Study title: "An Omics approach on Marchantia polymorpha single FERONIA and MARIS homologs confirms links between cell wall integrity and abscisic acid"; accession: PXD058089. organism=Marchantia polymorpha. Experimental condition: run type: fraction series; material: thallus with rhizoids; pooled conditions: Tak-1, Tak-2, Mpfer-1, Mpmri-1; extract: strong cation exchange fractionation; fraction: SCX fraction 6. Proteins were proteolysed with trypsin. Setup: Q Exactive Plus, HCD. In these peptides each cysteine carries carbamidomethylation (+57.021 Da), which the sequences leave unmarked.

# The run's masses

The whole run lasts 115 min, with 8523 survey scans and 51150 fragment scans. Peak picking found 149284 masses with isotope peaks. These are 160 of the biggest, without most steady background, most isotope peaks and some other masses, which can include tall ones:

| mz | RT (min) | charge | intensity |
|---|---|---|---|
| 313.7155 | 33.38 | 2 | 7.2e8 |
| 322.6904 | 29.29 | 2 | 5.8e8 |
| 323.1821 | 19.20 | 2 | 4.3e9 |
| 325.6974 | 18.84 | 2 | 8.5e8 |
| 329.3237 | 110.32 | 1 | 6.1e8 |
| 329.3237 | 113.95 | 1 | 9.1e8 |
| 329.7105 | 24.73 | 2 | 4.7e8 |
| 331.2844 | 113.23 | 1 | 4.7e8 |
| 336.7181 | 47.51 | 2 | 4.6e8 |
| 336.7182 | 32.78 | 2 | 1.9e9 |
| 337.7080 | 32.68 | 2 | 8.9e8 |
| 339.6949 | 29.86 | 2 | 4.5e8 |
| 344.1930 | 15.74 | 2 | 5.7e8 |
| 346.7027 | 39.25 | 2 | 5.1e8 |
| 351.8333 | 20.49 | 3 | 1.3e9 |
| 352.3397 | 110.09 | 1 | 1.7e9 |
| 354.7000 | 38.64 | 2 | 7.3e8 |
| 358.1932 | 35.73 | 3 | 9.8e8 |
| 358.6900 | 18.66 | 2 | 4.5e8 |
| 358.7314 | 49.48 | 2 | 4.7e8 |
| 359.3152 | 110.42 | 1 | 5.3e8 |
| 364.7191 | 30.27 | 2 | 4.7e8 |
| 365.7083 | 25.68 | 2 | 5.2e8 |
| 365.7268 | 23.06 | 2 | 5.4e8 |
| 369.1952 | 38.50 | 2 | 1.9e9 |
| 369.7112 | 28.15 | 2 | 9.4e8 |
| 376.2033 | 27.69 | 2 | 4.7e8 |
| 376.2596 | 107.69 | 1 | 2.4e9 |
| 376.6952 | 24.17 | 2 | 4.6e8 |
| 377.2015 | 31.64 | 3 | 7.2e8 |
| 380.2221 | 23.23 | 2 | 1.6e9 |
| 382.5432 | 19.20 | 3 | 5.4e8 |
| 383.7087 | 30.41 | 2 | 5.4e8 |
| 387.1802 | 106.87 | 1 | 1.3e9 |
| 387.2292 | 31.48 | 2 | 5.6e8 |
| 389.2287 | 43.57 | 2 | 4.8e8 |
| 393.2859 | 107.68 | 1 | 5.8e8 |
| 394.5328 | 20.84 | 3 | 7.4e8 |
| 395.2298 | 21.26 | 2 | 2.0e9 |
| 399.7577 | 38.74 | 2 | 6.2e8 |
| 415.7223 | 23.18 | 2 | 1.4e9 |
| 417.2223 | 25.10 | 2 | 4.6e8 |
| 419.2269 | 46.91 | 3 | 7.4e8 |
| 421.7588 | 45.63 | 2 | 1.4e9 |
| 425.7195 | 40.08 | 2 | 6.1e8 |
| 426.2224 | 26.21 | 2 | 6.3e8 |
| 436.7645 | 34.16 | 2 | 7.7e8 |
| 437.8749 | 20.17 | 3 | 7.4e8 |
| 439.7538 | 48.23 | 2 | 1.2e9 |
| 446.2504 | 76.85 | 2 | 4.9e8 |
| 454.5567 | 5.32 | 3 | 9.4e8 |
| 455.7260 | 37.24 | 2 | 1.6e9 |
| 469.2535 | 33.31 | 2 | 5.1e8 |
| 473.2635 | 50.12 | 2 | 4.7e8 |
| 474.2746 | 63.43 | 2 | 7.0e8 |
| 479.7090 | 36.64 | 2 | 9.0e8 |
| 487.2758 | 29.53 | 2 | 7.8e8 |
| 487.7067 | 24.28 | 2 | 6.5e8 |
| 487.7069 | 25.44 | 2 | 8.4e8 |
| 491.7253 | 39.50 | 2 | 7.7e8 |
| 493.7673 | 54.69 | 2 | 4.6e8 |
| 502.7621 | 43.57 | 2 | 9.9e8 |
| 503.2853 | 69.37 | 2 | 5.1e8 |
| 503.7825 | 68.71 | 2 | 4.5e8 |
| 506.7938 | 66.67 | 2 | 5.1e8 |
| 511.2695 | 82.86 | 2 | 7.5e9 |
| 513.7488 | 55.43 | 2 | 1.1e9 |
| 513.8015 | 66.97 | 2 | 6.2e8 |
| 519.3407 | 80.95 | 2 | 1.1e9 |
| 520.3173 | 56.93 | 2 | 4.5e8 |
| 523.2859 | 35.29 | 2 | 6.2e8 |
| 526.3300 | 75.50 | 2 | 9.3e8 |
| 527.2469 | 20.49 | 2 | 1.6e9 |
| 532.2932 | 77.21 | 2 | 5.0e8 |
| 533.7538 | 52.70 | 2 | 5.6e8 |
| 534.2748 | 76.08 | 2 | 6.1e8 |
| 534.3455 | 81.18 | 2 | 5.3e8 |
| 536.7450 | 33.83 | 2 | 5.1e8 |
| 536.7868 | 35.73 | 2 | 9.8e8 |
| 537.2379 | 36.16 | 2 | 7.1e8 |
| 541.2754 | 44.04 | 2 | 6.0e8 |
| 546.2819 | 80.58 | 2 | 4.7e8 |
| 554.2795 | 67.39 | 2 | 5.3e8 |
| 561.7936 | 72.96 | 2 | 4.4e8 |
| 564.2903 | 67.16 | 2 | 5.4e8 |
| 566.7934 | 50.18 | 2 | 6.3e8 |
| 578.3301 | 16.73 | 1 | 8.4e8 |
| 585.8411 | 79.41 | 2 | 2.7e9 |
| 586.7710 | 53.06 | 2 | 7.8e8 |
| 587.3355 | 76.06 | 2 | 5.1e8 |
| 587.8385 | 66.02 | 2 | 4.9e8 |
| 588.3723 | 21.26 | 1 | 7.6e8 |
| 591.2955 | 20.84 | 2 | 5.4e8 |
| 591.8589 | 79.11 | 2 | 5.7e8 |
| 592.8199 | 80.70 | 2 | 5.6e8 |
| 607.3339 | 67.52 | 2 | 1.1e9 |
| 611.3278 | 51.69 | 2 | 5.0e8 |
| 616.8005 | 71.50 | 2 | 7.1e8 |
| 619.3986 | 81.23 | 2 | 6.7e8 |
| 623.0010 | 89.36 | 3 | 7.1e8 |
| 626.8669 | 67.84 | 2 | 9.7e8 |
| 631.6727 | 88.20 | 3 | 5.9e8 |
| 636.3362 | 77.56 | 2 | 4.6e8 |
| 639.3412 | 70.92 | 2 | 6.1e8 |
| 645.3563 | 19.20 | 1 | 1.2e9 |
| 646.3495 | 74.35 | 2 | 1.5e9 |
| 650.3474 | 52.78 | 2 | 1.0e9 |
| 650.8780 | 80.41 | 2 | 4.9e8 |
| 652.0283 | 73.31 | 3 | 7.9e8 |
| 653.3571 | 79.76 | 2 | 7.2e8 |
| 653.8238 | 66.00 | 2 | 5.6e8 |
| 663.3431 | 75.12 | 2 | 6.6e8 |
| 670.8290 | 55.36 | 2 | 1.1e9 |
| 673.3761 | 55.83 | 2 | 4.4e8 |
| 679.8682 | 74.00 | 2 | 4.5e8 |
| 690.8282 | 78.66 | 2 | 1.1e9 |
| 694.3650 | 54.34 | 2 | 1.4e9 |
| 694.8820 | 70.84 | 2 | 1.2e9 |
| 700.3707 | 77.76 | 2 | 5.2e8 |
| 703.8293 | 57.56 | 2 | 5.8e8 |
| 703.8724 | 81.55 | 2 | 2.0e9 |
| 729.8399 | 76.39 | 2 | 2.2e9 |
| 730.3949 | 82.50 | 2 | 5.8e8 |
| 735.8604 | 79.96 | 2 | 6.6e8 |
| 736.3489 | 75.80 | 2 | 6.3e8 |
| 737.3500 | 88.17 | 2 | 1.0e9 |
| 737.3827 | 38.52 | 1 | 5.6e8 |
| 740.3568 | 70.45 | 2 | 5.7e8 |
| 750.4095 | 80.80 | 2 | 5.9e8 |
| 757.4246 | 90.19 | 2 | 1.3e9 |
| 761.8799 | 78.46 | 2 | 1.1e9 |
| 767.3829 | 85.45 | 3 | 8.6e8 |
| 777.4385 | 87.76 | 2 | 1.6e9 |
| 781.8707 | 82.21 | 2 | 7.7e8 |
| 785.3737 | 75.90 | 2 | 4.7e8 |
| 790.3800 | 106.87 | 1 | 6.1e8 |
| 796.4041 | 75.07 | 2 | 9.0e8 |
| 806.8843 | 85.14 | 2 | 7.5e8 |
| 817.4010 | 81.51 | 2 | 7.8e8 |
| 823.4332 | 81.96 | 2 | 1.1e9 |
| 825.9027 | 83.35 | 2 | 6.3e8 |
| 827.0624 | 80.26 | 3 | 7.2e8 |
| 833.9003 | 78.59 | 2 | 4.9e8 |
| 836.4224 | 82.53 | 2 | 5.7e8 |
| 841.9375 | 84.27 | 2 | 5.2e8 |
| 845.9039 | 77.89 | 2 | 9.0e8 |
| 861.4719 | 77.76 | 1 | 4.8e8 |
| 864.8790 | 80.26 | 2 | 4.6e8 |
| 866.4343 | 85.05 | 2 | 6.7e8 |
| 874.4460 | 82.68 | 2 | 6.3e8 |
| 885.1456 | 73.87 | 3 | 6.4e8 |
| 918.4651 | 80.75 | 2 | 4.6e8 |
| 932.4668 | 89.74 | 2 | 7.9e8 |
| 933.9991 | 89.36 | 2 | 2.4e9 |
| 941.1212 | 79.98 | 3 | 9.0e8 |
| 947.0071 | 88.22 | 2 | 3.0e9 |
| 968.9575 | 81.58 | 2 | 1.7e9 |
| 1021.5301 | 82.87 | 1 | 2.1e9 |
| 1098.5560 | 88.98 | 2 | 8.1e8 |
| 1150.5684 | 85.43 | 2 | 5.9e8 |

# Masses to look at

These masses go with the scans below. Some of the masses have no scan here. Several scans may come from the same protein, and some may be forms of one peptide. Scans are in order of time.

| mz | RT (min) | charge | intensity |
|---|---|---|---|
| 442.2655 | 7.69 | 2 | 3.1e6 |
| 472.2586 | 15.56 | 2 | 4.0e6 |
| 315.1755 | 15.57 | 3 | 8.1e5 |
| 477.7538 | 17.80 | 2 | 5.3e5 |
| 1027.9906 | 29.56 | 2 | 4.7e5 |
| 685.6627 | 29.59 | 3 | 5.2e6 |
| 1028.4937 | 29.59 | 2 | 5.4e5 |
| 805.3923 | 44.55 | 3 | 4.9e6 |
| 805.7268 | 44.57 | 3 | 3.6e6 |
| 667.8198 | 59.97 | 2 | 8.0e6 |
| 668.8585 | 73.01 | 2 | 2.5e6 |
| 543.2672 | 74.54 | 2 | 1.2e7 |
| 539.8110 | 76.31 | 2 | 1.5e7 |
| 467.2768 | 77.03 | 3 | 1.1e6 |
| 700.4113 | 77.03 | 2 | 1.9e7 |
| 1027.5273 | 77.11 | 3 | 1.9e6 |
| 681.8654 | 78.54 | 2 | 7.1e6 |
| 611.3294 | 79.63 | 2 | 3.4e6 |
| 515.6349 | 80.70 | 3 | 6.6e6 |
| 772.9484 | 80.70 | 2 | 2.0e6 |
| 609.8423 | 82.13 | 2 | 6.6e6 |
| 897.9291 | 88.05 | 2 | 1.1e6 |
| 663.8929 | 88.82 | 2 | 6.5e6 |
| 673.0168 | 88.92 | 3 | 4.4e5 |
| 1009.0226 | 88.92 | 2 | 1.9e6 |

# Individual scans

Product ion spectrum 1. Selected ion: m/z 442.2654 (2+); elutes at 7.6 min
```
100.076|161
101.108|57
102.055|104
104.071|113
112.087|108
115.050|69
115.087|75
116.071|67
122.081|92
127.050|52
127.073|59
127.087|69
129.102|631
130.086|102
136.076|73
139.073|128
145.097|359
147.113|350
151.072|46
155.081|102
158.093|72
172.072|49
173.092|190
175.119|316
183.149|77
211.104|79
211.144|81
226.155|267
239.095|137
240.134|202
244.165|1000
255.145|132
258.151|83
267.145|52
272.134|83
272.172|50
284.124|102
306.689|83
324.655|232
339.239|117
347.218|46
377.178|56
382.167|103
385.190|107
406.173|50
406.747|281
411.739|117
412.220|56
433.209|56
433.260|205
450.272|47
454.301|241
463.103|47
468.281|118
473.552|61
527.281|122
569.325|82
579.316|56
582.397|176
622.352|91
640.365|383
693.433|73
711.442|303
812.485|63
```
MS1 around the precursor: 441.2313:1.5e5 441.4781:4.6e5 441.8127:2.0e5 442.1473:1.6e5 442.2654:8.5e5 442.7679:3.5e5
Interpretation: ATEKPIPK 0.99
Annotated peaks: 101.108 -> immonium K, 102.055 -> immonium E, 129.102 -> y1-H2O, 130.086 -> y1-NH3, 145.097 -> a2, 147.113 -> y1, 155.081 -> b2-H2O, 173.092 -> b2, 183.149 -> int PI-CO, 211.144 -> int PI, 226.155 -> y2-H2O, 244.165 -> y2, 284.124 -> b3-H2O, 339.239 -> y3-H2O, 347.218 -> y6-H2O²⁺, 406.747 -> y7²⁺, 412.220 -> b4-H2O, 433.260 -> precursor-H2O²⁺, 454.301 -> y4, 468.281 -> int EKPI, 527.281 -> b5, 582.397 -> y5, 622.352 -> b6-H2O, 640.365 -> b6, 693.433 -> y6-H2O, 711.442 -> y6, 812.485 -> y7

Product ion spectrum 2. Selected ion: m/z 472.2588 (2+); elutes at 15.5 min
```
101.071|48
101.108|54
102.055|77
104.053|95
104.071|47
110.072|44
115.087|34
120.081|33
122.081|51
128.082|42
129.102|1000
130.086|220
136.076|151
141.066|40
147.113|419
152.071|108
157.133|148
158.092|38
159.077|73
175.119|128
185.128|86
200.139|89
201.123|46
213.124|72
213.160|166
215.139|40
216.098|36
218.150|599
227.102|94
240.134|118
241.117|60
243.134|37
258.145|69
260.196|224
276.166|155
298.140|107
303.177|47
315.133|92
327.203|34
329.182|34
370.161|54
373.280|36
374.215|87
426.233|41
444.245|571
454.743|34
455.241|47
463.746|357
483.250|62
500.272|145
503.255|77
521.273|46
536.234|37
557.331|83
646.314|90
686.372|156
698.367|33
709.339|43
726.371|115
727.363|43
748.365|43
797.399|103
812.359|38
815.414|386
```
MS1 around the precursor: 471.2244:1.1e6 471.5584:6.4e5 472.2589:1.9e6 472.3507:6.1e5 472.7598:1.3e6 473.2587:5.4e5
Interpretation: KEEIPEAK 0.99
Annotated peaks: 101.108 -> a1, 102.055 -> immonium E, 129.102 -> y1-H2O, 130.086 -> y1-NH3, 147.113 -> y1, 200.139 -> y2-H2O, 201.123 -> y2-NH3, 215.139 -> int EI-CO, 218.150 -> y2, 227.102 -> int PE, 240.134 -> b2-H2O, 241.117 -> b2-NH3, 243.134 -> int EI, 258.145 -> b2, 298.140 -> int PEA, 329.182 -> y3-H2O, 370.161 -> b3-NH3, 426.233 -> y4-H2O, 444.245 -> y4, 463.746 -> precursor-NH3²⁺, 483.250 -> b4-NH3, 500.272 -> b4, 557.331 -> y5, 686.372 -> y6, 698.367 -> a6, 709.339 -> b6-NH3, 726.371 -> b6, 797.399 -> b7, 815.414 -> y7

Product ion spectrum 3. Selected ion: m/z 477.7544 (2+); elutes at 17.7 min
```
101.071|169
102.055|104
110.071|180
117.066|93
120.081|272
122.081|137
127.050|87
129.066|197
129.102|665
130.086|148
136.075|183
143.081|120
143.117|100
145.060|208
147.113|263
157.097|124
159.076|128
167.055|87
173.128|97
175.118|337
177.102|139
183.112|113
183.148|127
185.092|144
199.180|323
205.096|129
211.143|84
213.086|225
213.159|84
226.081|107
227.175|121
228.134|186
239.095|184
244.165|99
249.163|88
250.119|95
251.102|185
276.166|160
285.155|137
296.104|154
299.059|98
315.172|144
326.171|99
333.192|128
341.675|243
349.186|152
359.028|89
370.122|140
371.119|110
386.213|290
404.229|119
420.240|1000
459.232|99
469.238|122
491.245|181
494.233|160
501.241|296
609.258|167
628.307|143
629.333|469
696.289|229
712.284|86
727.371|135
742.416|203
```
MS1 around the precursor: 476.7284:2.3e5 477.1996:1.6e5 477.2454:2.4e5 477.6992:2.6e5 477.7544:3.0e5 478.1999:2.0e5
Interpretation: DPLKDGGPR 0.90
Annotated peaks: 175.118 -> y1, 185.092 -> a2, 213.086 -> b2, 315.172 -> y6²⁺, 326.171 -> b3, 386.213 -> y4, 420.240 -> y8²⁺, 469.238 -> precursor-NH3²⁺, 501.241 -> y5, 629.333 -> y6, 742.416 -> y7

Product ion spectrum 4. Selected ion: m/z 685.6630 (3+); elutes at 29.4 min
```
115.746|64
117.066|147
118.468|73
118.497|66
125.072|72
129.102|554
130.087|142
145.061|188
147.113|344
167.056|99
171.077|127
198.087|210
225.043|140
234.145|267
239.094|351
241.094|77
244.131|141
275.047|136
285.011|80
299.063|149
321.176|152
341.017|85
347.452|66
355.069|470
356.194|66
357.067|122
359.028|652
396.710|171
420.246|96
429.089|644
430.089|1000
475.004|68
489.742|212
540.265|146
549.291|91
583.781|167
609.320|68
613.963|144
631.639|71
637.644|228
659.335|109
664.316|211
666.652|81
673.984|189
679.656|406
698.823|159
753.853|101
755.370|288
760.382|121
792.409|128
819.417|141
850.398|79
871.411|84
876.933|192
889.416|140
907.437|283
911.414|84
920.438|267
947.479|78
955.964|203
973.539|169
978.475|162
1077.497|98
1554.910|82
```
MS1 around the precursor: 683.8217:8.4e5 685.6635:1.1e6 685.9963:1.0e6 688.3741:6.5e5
Interpretation: GSASDKLTESTADKDEVSSK 0.99
Annotated peaks: 117.066 -> a2, 129.102 -> y1-H2O, 130.087 -> y1-NH3, 145.061 -> b2, 147.113 -> y1, 198.087 -> b3-H2O, 234.145 -> y2, 244.131 -> int DK, 321.176 -> y3, 396.710 -> y7²⁺, 420.246 -> y4, 489.742 -> y9²⁺, 540.265 -> y10²⁺, 549.291 -> y5, 583.781 -> y11²⁺, 613.963 -> y17³⁺, 637.644 -> y18³⁺, 659.335 -> b7, 664.316 -> y6, 666.652 -> y19³⁺, 679.656 -> precursor-H2O³⁺, 698.823 -> y13²⁺, 753.853 -> b15²⁺, 755.370 -> y14²⁺, 760.382 -> b8, 792.409 -> y7, 819.417 -> y15²⁺, 871.411 -> b9-H2O, 876.933 -> y16²⁺, 889.416 -> b9, 907.437 -> y8, 911.414 -> b18²⁺, 920.438 -> y17²⁺, 955.964 -> y18²⁺, 978.475 -> y9, 1077.497 -> b11

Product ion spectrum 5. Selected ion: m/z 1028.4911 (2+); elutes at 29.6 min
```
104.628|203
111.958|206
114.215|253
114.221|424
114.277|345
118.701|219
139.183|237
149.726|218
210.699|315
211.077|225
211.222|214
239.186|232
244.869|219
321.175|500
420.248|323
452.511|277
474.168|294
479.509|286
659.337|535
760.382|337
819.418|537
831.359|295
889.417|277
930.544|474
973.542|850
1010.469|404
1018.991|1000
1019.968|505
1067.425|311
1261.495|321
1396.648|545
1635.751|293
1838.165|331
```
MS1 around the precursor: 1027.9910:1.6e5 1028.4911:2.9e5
Interpretation: GSASDKLTESTADKDEVSSK selected as M+1 0.90
Annotated peaks: 321.175 -> y3, 420.248 -> y4, 659.337 -> b7, 760.382 -> b8, 819.418 -> y15²⁺, 889.417 -> b9, 1018.991 -> precursor-H2O²⁺, 1396.648 -> y13, 1635.751 -> b16

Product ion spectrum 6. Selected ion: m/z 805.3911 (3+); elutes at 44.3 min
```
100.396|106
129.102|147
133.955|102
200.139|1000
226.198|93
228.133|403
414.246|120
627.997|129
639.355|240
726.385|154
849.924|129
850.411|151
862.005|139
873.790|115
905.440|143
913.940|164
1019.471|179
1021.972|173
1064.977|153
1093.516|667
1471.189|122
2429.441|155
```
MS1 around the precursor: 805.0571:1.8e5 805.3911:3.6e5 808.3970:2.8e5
Interpretation: NLGSSQQDASLEAKEESPQPAAR selected as M+1 0.90
Annotated peaks: 200.139 -> a2, 228.133 -> b2, 414.246 -> y4, 639.355 -> y6, 726.385 -> y7, 849.924 -> y16²⁺, 905.440 -> y17-NH3²⁺, 913.940 -> y17²⁺, 1093.516 -> y21²⁺

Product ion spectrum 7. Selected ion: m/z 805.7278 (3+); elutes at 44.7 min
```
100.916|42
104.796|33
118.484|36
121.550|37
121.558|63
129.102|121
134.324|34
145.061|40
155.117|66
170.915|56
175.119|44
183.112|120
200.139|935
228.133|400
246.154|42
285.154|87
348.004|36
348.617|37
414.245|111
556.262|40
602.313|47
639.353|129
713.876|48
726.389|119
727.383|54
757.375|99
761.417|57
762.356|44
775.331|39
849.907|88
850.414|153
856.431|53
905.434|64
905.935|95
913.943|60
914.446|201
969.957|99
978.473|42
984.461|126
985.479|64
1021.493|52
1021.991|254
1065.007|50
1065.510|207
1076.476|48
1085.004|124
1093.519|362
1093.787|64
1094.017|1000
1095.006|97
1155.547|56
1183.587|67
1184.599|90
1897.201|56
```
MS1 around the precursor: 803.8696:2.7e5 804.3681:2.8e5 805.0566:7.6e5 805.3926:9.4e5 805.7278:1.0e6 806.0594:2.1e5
Interpretation: NLGSSQQDASLEAKEESPQPAAR selected as M+2 0.99
Annotated peaks: 145.061 -> int GS, 175.119 -> y1, 200.139 -> a2, 228.133 -> b2, 246.154 -> y2, 285.154 -> b3, 414.245 -> y4, 639.353 -> y6, 726.389 -> y7, 849.907 -> y16²⁺, 850.414 -> y16²⁺ iso1, 905.434 -> y17-NH3²⁺, 905.935 -> y17-NH3²⁺ iso1, 913.943 -> y17²⁺, 914.446 -> y17²⁺ iso1, 984.461 -> y9, 1021.493 -> y19²⁺, 1021.991 -> y19²⁺ iso1, 1065.007 -> y20²⁺, 1065.510 -> y20²⁺ iso1, 1085.004 -> y21-NH3²⁺, 1093.519 -> y21²⁺, 1094.017 -> y21²⁺ iso1, 1183.587 -> y11, 1184.599 -> y11 iso1

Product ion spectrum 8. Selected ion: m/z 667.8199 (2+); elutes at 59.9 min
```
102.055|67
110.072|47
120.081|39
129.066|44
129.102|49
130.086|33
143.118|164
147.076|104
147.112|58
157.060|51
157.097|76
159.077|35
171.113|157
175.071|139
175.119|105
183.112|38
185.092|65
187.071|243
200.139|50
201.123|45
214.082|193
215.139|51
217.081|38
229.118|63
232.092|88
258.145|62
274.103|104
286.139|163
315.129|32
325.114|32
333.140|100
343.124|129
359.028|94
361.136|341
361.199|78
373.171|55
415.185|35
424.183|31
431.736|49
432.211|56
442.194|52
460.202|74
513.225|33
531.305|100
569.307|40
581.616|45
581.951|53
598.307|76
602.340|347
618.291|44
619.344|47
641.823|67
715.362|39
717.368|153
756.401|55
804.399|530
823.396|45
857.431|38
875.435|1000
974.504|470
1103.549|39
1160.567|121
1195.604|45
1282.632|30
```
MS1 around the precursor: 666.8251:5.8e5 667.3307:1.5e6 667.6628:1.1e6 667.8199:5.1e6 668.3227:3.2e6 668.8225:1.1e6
Interpretation: SSGEVASDAGLWR 0.99
Annotated peaks: 102.055 -> immonium E, 129.066 -> int AG, 147.076 -> a2, 157.060 -> b2-H2O, 159.077 -> int AS, 175.071 -> b2, 175.119 -> y1, 187.071 -> int GE, 201.123 -> int EV-CO, 214.082 -> b3-H2O, 229.118 -> int EV, 232.092 -> b3, 274.103 -> int SGE, 286.139 -> int GEV, 333.140 -> a4, 343.124 -> b4-H2O, 361.136 -> b4, 361.199 -> y2, 373.171 -> int SGEV, 432.211 -> a5, 442.194 -> b5-H2O, 460.202 -> b5, 513.225 -> b6-H2O, 531.305 -> y4, 602.340 -> y5, 717.368 -> y6, 804.399 -> y7, 857.431 -> y8-H2O, 875.435 -> y8, 974.504 -> y9, 1103.549 -> y10, 1160.567 -> y11
Apparently also in the isolation window: AVSPSEFSPDNIHSQSAVK (3+), giving 147.112 -> y1, 171.113 -> b2, 258.145 -> b3, 619.344 -> y6, 756.401 -> y7, 1195.604 -> y11, 1282.632 -> y12

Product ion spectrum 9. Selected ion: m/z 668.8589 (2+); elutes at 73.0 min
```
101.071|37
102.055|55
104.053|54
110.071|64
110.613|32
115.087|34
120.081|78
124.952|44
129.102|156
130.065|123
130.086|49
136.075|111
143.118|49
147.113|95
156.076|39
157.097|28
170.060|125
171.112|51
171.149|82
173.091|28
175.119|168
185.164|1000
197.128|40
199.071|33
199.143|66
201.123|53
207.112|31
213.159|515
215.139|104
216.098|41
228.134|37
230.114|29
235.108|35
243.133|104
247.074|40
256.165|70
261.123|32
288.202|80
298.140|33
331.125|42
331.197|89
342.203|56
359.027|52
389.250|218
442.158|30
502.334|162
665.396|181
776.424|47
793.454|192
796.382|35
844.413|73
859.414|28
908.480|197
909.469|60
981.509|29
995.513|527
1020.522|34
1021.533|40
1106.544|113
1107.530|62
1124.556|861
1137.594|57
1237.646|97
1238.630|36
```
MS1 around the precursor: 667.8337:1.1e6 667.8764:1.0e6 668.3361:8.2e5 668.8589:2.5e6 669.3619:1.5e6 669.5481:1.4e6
Interpretation: VLESDQYLTLR 0.99
Annotated peaks: 101.071 -> immonium Q, 102.055 -> immonium E, 136.075 -> immonium Y, 175.119 -> y1, 185.164 -> a2, 197.128 -> int LT-H2O, 213.159 -> b2, 215.139 -> int LT, 243.133 -> int LE, 288.202 -> y2, 331.125 -> int SDQ, 342.203 -> b3, 389.250 -> y3, 502.334 -> y4, 665.396 -> y5, 776.424 -> y6-NH3, 793.454 -> y6, 908.480 -> y7, 995.513 -> y8, 1106.544 -> y9-H2O, 1107.530 -> y9-NH3, 1124.556 -> y9, 1237.646 -> y10

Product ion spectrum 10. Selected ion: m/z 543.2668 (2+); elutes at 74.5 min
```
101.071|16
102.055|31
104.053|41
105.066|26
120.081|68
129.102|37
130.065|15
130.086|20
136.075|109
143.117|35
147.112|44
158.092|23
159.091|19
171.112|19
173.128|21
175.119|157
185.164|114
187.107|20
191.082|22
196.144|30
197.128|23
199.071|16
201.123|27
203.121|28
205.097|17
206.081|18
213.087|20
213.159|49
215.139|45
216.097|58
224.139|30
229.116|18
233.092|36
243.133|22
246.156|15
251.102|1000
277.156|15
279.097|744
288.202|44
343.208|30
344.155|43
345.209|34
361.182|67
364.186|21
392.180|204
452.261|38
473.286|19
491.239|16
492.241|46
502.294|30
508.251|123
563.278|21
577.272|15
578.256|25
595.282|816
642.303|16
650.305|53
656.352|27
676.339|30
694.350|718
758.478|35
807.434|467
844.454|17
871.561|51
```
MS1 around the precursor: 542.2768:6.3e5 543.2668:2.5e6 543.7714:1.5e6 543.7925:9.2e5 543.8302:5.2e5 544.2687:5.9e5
Interpretation: DYLVSFGER 0.99
Annotated peaks: 102.055 -> immonium E, 120.081 -> immonium F, 136.075 -> immonium Y, 158.092 -> y1-NH3, 175.119 -> y1, 185.164 -> int LV-CO, 187.107 -> int VS, 205.097 -> int FG, 213.159 -> int LV, 251.102 -> a2, 277.156 -> int YL, 279.097 -> b2, 344.155 -> y3-NH3, 361.182 -> y3, 364.186 -> a3, 392.180 -> b3, 508.251 -> y4, 577.272 -> y5-H2O, 578.256 -> y5-NH3, 595.282 -> y5, 676.339 -> y6-H2O, 694.350 -> y6, 807.434 -> y7

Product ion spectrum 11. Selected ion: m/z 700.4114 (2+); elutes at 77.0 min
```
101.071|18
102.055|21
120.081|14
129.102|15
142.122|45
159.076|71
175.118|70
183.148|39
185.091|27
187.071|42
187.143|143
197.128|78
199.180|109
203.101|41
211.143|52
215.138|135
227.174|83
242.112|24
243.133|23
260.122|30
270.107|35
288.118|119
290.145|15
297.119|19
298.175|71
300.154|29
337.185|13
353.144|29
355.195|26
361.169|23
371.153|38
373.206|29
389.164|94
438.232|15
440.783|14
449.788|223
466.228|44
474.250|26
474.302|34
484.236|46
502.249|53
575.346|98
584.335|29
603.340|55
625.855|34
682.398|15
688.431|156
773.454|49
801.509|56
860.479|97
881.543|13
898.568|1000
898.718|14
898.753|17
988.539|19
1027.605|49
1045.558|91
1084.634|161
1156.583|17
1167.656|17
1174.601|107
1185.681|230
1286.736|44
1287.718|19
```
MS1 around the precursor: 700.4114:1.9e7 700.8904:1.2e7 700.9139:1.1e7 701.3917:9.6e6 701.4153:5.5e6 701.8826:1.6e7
Interpretation: ITTGEPILTTVVR 0.99
Annotated peaks: 102.055 -> immonium E, 159.076 -> int TG, 175.118 -> y1, 183.148 -> int PI-CO, 185.091 -> int TT-H2O, 187.071 -> int GE, 187.143 -> a2, 197.128 -> b2-H2O, 199.180 -> int IL-CO, 203.101 -> int TT, 211.143 -> int PI, 215.138 -> b2, 227.174 -> int IL, 242.112 -> int TTG-H2O, 260.122 -> int TTG, 270.107 -> int TGE-H2O, 288.118 -> int TGE, 298.175 -> b3-H2O, 355.195 -> b4-H2O, 373.206 -> b4, 389.164 -> int TTGE, 440.783 -> y8-H2O²⁺, 449.788 -> y8²⁺, 474.250 -> a5, 474.302 -> y4, 484.236 -> b5-H2O, 502.249 -> b5, 575.346 -> y5, 584.335 -> y11-H2O²⁺, 688.431 -> y6, 801.509 -> y7, 881.543 -> y8-NH3, 898.568 -> y8, 1027.605 -> y9, 1084.634 -> y10, 1185.681 -> y11, 1286.736 -> y12

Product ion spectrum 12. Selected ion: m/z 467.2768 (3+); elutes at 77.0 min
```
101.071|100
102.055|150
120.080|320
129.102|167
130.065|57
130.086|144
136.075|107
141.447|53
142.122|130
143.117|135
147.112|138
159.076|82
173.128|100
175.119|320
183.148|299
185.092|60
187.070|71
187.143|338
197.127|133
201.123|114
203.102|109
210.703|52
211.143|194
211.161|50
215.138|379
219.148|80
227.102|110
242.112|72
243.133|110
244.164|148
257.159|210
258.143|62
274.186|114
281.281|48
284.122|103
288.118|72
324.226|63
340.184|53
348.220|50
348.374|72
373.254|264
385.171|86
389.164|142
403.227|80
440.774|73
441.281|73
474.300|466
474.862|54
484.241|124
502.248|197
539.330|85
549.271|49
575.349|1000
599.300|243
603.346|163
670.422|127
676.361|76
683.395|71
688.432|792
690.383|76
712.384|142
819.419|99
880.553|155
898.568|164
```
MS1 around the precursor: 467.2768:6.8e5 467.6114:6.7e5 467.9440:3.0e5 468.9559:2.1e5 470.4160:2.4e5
The same neutral mass as scan 11, at another charge and at about the same time. Recurring here: scan 11's b2, b5, y1, y4, y5, y6 and y8.
Interpretation: ITTGEPILTTVVR 0.99
Annotated peaks: 102.055 -> immonium E, 159.076 -> int TG, 173.128 -> int TV-CO, 175.119 -> y1, 183.148 -> int PI-CO, 185.092 -> int TT-H2O, 187.070 -> int GE, 187.143 -> a2, 197.127 -> b2-H2O, 201.123 -> int TV, 203.102 -> int TT, 211.143 -> int PI, 215.138 -> b2, 227.102 -> int EP, 257.159 -> y2-NH3, 274.186 -> y2, 284.122 -> int GEP, 288.118 -> int TGE, 324.226 -> int PIL, 340.184 -> int EPI, 373.254 -> y3, 385.171 -> int TGEP, 389.164 -> int TTGE, 474.300 -> y4, 484.241 -> b5-H2O, 502.248 -> b5, 575.349 -> y5, 599.300 -> b6, 670.422 -> y6-H2O, 688.432 -> y6, 712.384 -> b7, 880.553 -> y8-H2O, 898.568 -> y8

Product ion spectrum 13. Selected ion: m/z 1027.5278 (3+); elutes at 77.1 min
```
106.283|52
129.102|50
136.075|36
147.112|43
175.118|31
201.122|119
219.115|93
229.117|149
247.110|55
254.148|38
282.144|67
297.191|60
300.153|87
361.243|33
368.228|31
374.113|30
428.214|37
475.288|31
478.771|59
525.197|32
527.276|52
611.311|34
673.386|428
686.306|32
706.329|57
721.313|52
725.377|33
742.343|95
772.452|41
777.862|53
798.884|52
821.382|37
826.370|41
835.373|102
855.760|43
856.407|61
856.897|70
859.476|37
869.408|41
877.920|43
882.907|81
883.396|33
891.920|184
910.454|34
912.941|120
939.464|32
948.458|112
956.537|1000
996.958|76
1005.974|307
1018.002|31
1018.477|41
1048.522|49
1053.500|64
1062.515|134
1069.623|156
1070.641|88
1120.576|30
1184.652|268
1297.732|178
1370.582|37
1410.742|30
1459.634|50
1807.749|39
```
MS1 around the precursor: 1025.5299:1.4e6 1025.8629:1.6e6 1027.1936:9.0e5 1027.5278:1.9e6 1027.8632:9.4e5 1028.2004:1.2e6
Interpretation: EVAPAKENAKEEDEEILDLPSVPTTQVK selected as M+1 0.99
Annotated peaks: 129.102 -> y1-H2O, 147.112 -> y1, 201.122 -> a2, 229.117 -> b2, 282.144 -> b3-H2O, 297.191 -> int PAK, 300.153 -> b3, 368.228 -> int APAK, 428.214 -> int PTTQ, 475.288 -> y4, 478.771 -> y9²⁺, 527.276 -> int PTTQV, 611.311 -> int PAKENA, 673.386 -> y6, 706.329 -> b13²⁺, 725.377 -> b7, 772.452 -> y7, 826.370 -> b15-H2O²⁺, 835.373 -> b15²⁺, 859.476 -> y8, 882.907 -> b16-H2O²⁺, 883.396 -> b16-NH3²⁺, 891.920 -> b16²⁺, 910.454 -> b9, 939.464 -> b17-H2O²⁺, 948.458 -> b17²⁺, 956.537 -> y9, 996.958 -> b18-H2O²⁺, 1005.974 -> b18²⁺, 1053.500 -> b19-H2O²⁺, 1062.515 -> b19²⁺, 1069.623 -> y10, 1184.652 -> y11, 1297.732 -> y12

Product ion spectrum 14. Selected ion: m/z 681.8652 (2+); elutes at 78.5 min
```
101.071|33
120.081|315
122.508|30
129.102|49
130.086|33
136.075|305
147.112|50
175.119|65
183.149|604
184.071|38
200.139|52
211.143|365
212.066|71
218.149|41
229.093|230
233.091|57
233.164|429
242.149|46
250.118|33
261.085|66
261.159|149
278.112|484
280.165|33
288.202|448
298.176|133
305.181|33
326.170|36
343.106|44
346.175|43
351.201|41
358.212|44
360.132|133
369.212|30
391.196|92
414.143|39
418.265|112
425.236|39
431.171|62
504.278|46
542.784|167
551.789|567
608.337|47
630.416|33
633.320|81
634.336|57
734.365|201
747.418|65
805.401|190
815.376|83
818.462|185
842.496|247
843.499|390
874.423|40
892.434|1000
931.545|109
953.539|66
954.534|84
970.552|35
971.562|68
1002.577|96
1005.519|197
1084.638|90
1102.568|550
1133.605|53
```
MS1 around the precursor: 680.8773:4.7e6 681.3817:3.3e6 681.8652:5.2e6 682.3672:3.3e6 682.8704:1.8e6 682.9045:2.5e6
Interpretation: FLPLSATETDLR 0.99
Annotated peaks: 120.081 -> immonium F, 175.119 -> y1, 183.149 -> int LP-CO, 211.143 -> int LP, 233.164 -> a2, 261.159 -> b2, 280.165 -> int PLS-H2O, 288.202 -> y2, 298.176 -> int PLS, 358.212 -> b3, 369.212 -> int PLSA, 504.278 -> y4, 542.784 -> y10-H2O²⁺, 551.789 -> y10²⁺, 608.337 -> y11²⁺, 633.320 -> y5, 734.365 -> y6, 805.401 -> y7, 874.423 -> y8-H2O, 892.434 -> y8, 1005.519 -> y9, 1102.568 -> y10
Apparently also in the isolation window: YNIQPDLVSIAK (2+), giving 147.112 -> y1, 218.149 -> y2, 278.112 -> b2, 391.196 -> b3, 418.265 -> y4, 630.416 -> y6, 842.496 -> y8, 970.552 -> y9

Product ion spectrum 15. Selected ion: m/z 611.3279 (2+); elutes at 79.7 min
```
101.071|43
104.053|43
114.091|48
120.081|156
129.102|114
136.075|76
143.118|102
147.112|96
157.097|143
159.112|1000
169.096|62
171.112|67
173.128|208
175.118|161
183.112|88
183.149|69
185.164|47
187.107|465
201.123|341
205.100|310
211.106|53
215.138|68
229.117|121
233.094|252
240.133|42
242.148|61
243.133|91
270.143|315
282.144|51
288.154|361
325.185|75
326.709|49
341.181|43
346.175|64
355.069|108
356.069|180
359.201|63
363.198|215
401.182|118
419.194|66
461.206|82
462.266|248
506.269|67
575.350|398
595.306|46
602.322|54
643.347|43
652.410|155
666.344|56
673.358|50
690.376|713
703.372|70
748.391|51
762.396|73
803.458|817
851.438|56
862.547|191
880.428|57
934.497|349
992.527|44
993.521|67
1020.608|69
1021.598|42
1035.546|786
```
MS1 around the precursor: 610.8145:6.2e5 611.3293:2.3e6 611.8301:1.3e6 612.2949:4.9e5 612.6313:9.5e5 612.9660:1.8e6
Interpretation: SVTMLDIVSTR 0.99
Annotated peaks: 104.053 -> immonium M, 159.112 -> a2, 169.096 -> b2-H2O, 173.128 -> int VT-CO, 175.118 -> y1, 183.112 -> int VT-H2O, 187.107 -> b2, 201.123 -> int VT, 205.100 -> int TM-CO, 229.117 -> int LD, 233.094 -> int TM, 270.143 -> b3-H2O, 288.154 -> b3, 346.175 -> y3-NH3, 363.198 -> y3, 401.182 -> b4-H2O, 419.194 -> b4, 461.206 -> int TMLD, 462.266 -> y4, 575.350 -> y5, 602.322 -> precursor-H2O²⁺, 690.376 -> y6, 803.458 -> y7, 934.497 -> y8, 1035.546 -> y9

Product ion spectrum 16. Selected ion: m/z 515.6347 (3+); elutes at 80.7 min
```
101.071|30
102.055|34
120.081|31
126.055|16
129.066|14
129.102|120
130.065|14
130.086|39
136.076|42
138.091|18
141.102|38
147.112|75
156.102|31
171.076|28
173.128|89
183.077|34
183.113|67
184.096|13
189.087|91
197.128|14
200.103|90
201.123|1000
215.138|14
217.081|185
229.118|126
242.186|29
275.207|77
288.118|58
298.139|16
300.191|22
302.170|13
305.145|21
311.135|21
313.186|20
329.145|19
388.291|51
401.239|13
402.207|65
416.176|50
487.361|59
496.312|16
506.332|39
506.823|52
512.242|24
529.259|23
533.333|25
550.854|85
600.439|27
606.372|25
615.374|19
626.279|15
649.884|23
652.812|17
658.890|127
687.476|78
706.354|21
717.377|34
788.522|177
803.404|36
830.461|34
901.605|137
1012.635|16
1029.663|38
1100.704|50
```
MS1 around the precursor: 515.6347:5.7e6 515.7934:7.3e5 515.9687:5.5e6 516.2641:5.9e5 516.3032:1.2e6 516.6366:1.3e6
Interpretation: DLSEAQLTSIVLKK 0.99
Annotated peaks: 101.071 -> immonium Q, 102.055 -> immonium E, 129.102 -> y1-H2O, 130.086 -> y1-NH3, 147.112 -> y1, 171.076 -> int TS-H2O, 189.087 -> int TS, 197.128 -> int LT-H2O, 200.103 -> int AQ, 201.123 -> a2, 215.138 -> int LT, 217.081 -> int SE, 229.118 -> b2, 242.186 -> int LK, 275.207 -> y2, 288.118 -> int SEA, 298.139 -> b3-H2O, 300.191 -> int SIV, 302.170 -> int LTS, 311.135 -> int EAQ-H2O, 313.186 -> int AQL, 329.145 -> int EAQ, 388.291 -> y3, 401.239 -> int TSIV, 416.176 -> int SEAQ, 487.361 -> y4, 506.332 -> y9-H2O²⁺, 506.823 -> y9-NH3²⁺, 550.854 -> y10²⁺, 600.439 -> y5, 606.372 -> y11-H2O²⁺, 615.374 -> y11²⁺, 626.279 -> b6-H2O, 649.884 -> y12-H2O²⁺, 658.890 -> y12²⁺, 687.476 -> y6, 788.522 -> y7, 901.605 -> y8, 1012.635 -> y9-NH3, 1029.663 -> y9, 1100.704 -> y10

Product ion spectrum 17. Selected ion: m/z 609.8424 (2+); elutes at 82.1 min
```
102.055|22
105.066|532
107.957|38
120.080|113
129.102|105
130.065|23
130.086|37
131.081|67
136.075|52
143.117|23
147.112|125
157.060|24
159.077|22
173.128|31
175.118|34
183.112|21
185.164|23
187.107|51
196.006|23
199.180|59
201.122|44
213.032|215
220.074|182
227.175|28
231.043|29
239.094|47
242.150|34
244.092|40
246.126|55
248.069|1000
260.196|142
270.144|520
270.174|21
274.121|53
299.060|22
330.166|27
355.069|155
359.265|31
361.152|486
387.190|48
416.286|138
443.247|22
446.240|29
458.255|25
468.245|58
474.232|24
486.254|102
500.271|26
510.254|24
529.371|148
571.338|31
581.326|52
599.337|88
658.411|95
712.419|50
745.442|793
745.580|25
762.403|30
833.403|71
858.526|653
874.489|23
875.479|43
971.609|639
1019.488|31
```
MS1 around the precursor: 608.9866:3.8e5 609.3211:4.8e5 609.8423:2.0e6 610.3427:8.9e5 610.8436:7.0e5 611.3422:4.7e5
Interpretation: SCLISELGVIK 0.99
Annotated peaks: 102.055 -> immonium E, 129.102 -> y1-H2O, 130.086 -> y1-NH3, 147.112 -> y1, 173.128 -> int IS-CO, 183.112 -> int IS-H2O, 199.180 -> int LI-CO, 201.122 -> int IS, 220.074 -> a2, 227.175 -> int LI, 246.126 -> int CL-CO, 248.069 -> b2, 260.196 -> y2, 274.121 -> int CL, 330.166 -> int ISE, 359.265 -> y3, 361.152 -> b3, 416.286 -> y4, 443.247 -> int LISE, 446.240 -> a4, 474.232 -> b4, 529.371 -> y5, 658.411 -> y6, 745.442 -> y7, 858.526 -> y8, 971.609 -> y9

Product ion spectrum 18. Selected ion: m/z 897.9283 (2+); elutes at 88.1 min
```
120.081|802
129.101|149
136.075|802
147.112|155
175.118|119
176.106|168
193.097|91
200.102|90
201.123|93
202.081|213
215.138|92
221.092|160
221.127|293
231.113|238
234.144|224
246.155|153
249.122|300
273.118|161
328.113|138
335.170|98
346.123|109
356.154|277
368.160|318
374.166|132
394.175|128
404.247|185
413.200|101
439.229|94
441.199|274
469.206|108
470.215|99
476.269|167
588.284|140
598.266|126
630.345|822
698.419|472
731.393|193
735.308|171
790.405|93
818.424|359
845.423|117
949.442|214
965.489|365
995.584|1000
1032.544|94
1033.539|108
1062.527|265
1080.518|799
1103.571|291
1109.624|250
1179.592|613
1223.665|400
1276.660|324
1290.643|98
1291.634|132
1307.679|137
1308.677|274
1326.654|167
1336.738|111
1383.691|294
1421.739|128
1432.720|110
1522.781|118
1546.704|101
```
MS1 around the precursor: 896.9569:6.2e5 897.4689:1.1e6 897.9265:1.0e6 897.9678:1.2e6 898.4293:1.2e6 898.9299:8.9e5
Interpretation: FTYGFVDFSTPEGLSK 0.90
Annotated peaks: 120.081 -> immonium F, 129.101 -> y1-H2O, 136.075 -> immonium Y, 147.112 -> y1, 193.097 -> int YG-CO, 201.123 -> int LS, 221.092 -> int YG, 221.127 -> a2, 231.113 -> b2-H2O, 234.144 -> y2, 249.122 -> b2, 368.160 -> int YGF, 394.175 -> b3-H2O, 404.247 -> y4, 469.206 -> b4, 598.266 -> b5-H2O, 630.345 -> y6, 731.393 -> y7, 818.424 -> y8, 965.489 -> y9, 1080.518 -> y10, 1179.592 -> y11, 1326.654 -> y12, 1383.691 -> y13
Apparently also in the isolation window: NSATIQFQTLDVTLDK (2+), giving 202.081 -> b2, 273.118 -> b3, 374.166 -> b4, 476.269 -> y4, 1307.679 -> y11

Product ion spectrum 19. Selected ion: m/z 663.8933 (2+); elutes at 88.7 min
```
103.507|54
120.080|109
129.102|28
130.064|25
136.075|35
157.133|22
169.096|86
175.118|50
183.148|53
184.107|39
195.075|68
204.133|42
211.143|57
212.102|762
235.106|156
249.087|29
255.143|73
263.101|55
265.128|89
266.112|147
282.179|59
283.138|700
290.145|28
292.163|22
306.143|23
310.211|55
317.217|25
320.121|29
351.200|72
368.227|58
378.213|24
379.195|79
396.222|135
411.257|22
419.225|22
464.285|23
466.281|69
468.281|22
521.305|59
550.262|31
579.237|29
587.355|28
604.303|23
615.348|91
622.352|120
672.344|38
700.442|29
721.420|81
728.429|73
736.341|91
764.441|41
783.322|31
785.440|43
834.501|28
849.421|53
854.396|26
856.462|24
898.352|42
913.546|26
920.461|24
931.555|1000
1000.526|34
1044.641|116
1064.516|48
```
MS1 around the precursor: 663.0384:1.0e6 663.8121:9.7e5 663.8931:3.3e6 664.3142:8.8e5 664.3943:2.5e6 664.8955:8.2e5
Interpretation: NPAIPIVTGFLGK 0.99
Annotated peaks: 120.080 -> immonium F, 129.102 -> y1-H2O, 169.096 -> int PA, 183.148 -> int IP-CO, 184.107 -> a2, 195.075 -> b2-NH3, 204.133 -> y2, 211.143 -> int IP, 212.102 -> b2, 255.143 -> a3, 265.128 -> b3-H2O, 266.112 -> b3-NH3, 282.179 -> int PAI, 283.138 -> b3, 306.143 -> int TGF, 310.211 -> int PIV, 317.217 -> y3, 368.227 -> a4, 378.213 -> b4-H2O, 379.195 -> b4-NH3, 396.222 -> b4, 411.257 -> int PIVT, 419.225 -> int TGFL, 464.285 -> y4, 466.281 -> y9²⁺, 468.281 -> int PIVTG, 521.305 -> y5, 615.348 -> int PIVTGF, 622.352 -> y6, 721.420 -> y7, 834.501 -> y8, 913.546 -> y9-H2O, 931.555 -> y9, 1044.641 -> y10

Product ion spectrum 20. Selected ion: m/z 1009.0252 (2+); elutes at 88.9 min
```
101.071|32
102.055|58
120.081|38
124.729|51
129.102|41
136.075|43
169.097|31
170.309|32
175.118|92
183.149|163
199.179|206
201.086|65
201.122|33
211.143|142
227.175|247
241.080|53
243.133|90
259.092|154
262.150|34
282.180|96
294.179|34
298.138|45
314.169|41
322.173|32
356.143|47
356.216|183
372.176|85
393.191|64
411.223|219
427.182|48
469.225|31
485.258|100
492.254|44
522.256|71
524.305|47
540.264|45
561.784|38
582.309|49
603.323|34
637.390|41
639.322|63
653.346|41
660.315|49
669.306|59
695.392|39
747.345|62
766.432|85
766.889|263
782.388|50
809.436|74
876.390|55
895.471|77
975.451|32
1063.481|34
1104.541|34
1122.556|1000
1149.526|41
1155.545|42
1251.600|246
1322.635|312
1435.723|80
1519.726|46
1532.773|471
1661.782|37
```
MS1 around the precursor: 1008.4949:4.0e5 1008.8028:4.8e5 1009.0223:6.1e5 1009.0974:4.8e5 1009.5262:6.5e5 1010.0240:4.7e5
Interpretation: LLEEPIAEPSEGLFVMSR 0.90
Annotated peaks: 102.055 -> immonium E, 120.081 -> immonium F, 175.118 -> y1, 183.149 -> int PI-CO, 199.179 -> a2, 201.086 -> int AE, 211.143 -> int PI, 227.175 -> b2, 241.080 -> int EE-H2O, 243.133 -> int LE, 259.092 -> int EE, 262.150 -> y2, 282.180 -> int PIA, 298.138 -> int AEP, 314.169 -> int IAE, 356.143 -> int EEP, 356.216 -> b3, 372.176 -> int LEE, 393.191 -> y3, 411.223 -> int EPIA, 469.225 -> int LEEP, 485.258 -> b4, 492.254 -> y4, 561.784 -> y10²⁺, 582.309 -> b5, 639.322 -> y5, 695.392 -> b6, 766.432 -> b7, 766.889 -> y14²⁺, 809.436 -> y7, 895.471 -> b8, 1104.541 -> y10-H2O, 1122.556 -> y10, 1251.600 -> y11, 1322.635 -> y12, 1435.723 -> y13, 1532.773 -> y14

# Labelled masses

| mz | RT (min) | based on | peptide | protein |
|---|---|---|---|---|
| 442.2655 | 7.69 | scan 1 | ATEKPIPK | RRM domain-containing protein (A0A176W5K4) |
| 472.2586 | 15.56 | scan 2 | KEEIPEAK | Uncharacterized protein (A0A176W800) |
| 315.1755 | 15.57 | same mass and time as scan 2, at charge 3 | KEEIPEAK | Uncharacterized protein (A0A176W800) |
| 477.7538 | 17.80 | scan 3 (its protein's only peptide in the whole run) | DPLKDGGPR | RRM domain-containing protein (A0A176WDQ2) (rests on one peptide) |
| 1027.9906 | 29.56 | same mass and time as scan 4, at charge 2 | GSASDKLTESTADKDEVSSK | Uncharacterized protein (A0A176W800) |
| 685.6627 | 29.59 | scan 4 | GSASDKLTESTADKDEVSSK | Uncharacterized protein (A0A176W800) |
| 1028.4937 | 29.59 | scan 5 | GSASDKLTESTADKDEVSSK selected as M+1 | Uncharacterized protein (A0A176W800) |
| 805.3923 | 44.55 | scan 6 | NLGSSQQDASLEAKEESPQPAAR selected as M+1 | RRM domain-containing protein (A0A176W5K4) |
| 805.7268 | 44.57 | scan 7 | NLGSSQQDASLEAKEESPQPAAR selected as M+2 | RRM domain-containing protein (A0A176W5K4) |
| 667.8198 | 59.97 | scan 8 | SSGEVASDAGLWR | RRM domain-containing protein (A0A176W5K4) |
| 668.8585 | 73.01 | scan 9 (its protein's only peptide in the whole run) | VLESDQYLTLR | Beta-fructofuranosidase (A0AAF6BAG5) (rests on one peptide) |
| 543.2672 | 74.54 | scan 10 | DYLVSFGER | aspartate kinase (A0A176WGT5) |
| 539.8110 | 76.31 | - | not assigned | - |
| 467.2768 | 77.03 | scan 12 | ITTGEPILTTVVR | RRM domain-containing protein (A0A176W5K4) |
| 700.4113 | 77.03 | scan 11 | ITTGEPILTTVVR | RRM domain-containing protein (A0A176W5K4) |
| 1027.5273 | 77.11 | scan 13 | EVAPAKENAKEEDEEILDLPSVPTTQVK selected as M+1 | Uncharacterized protein (A0A176W800) |
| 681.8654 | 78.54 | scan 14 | FLPLSATETDLR | RRM domain-containing protein (A0A176W5K4) |
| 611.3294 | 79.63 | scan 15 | SVTMLDIVSTR | aspartate kinase (A0A176WGT5) |
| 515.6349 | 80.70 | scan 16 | DLSEAQLTSIVLKK | aspartate kinase (A0A176WGT5) |
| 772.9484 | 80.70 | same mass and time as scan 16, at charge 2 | DLSEAQLTSIVLKK | aspartate kinase (A0A176WGT5) |
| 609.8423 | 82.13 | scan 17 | SCLISELGVIK | aspartate kinase (A0A176WGT5) |
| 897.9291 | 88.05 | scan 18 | FTYGFVDFSTPEGLSK | RRM domain-containing protein (A0A176W5K4) |
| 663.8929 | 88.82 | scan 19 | NPAIPIVTGFLGK | aspartate kinase (A0A176WGT5) |
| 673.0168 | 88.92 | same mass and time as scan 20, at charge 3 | LLEEPIAEPSEGLFVMSR | Uncharacterized protein (A0A176W800) |
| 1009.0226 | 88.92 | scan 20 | LLEEPIAEPSEGLFVMSR | Uncharacterized protein (A0A176W800) |

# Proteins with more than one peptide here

- Scans 1, 6, 7, 8, 11, 12, 14 and 18: 6 peptides of RRM domain-containing protein (AXG93_2334s1040, A0A176W5K4). These scans cover residues 225-237, 241-263, 329-340, 364-379, 533-545 and 675-682 of its 686 residues.
- Scans 2, 4, 5, 13 and 20: 4 peptides of Uncharacterized protein (AXG93_2175s1180, A0A176W800). These scans cover residues 225-298 of its 312 residues.
- Scans 10, 15, 16, 17 and 19: 5 peptides of aspartate kinase (AXG93_3415s1120, A0A176WGT5). These scans cover residues 165-175, 218-226, 283-295 and 403-427 of its 565 residues.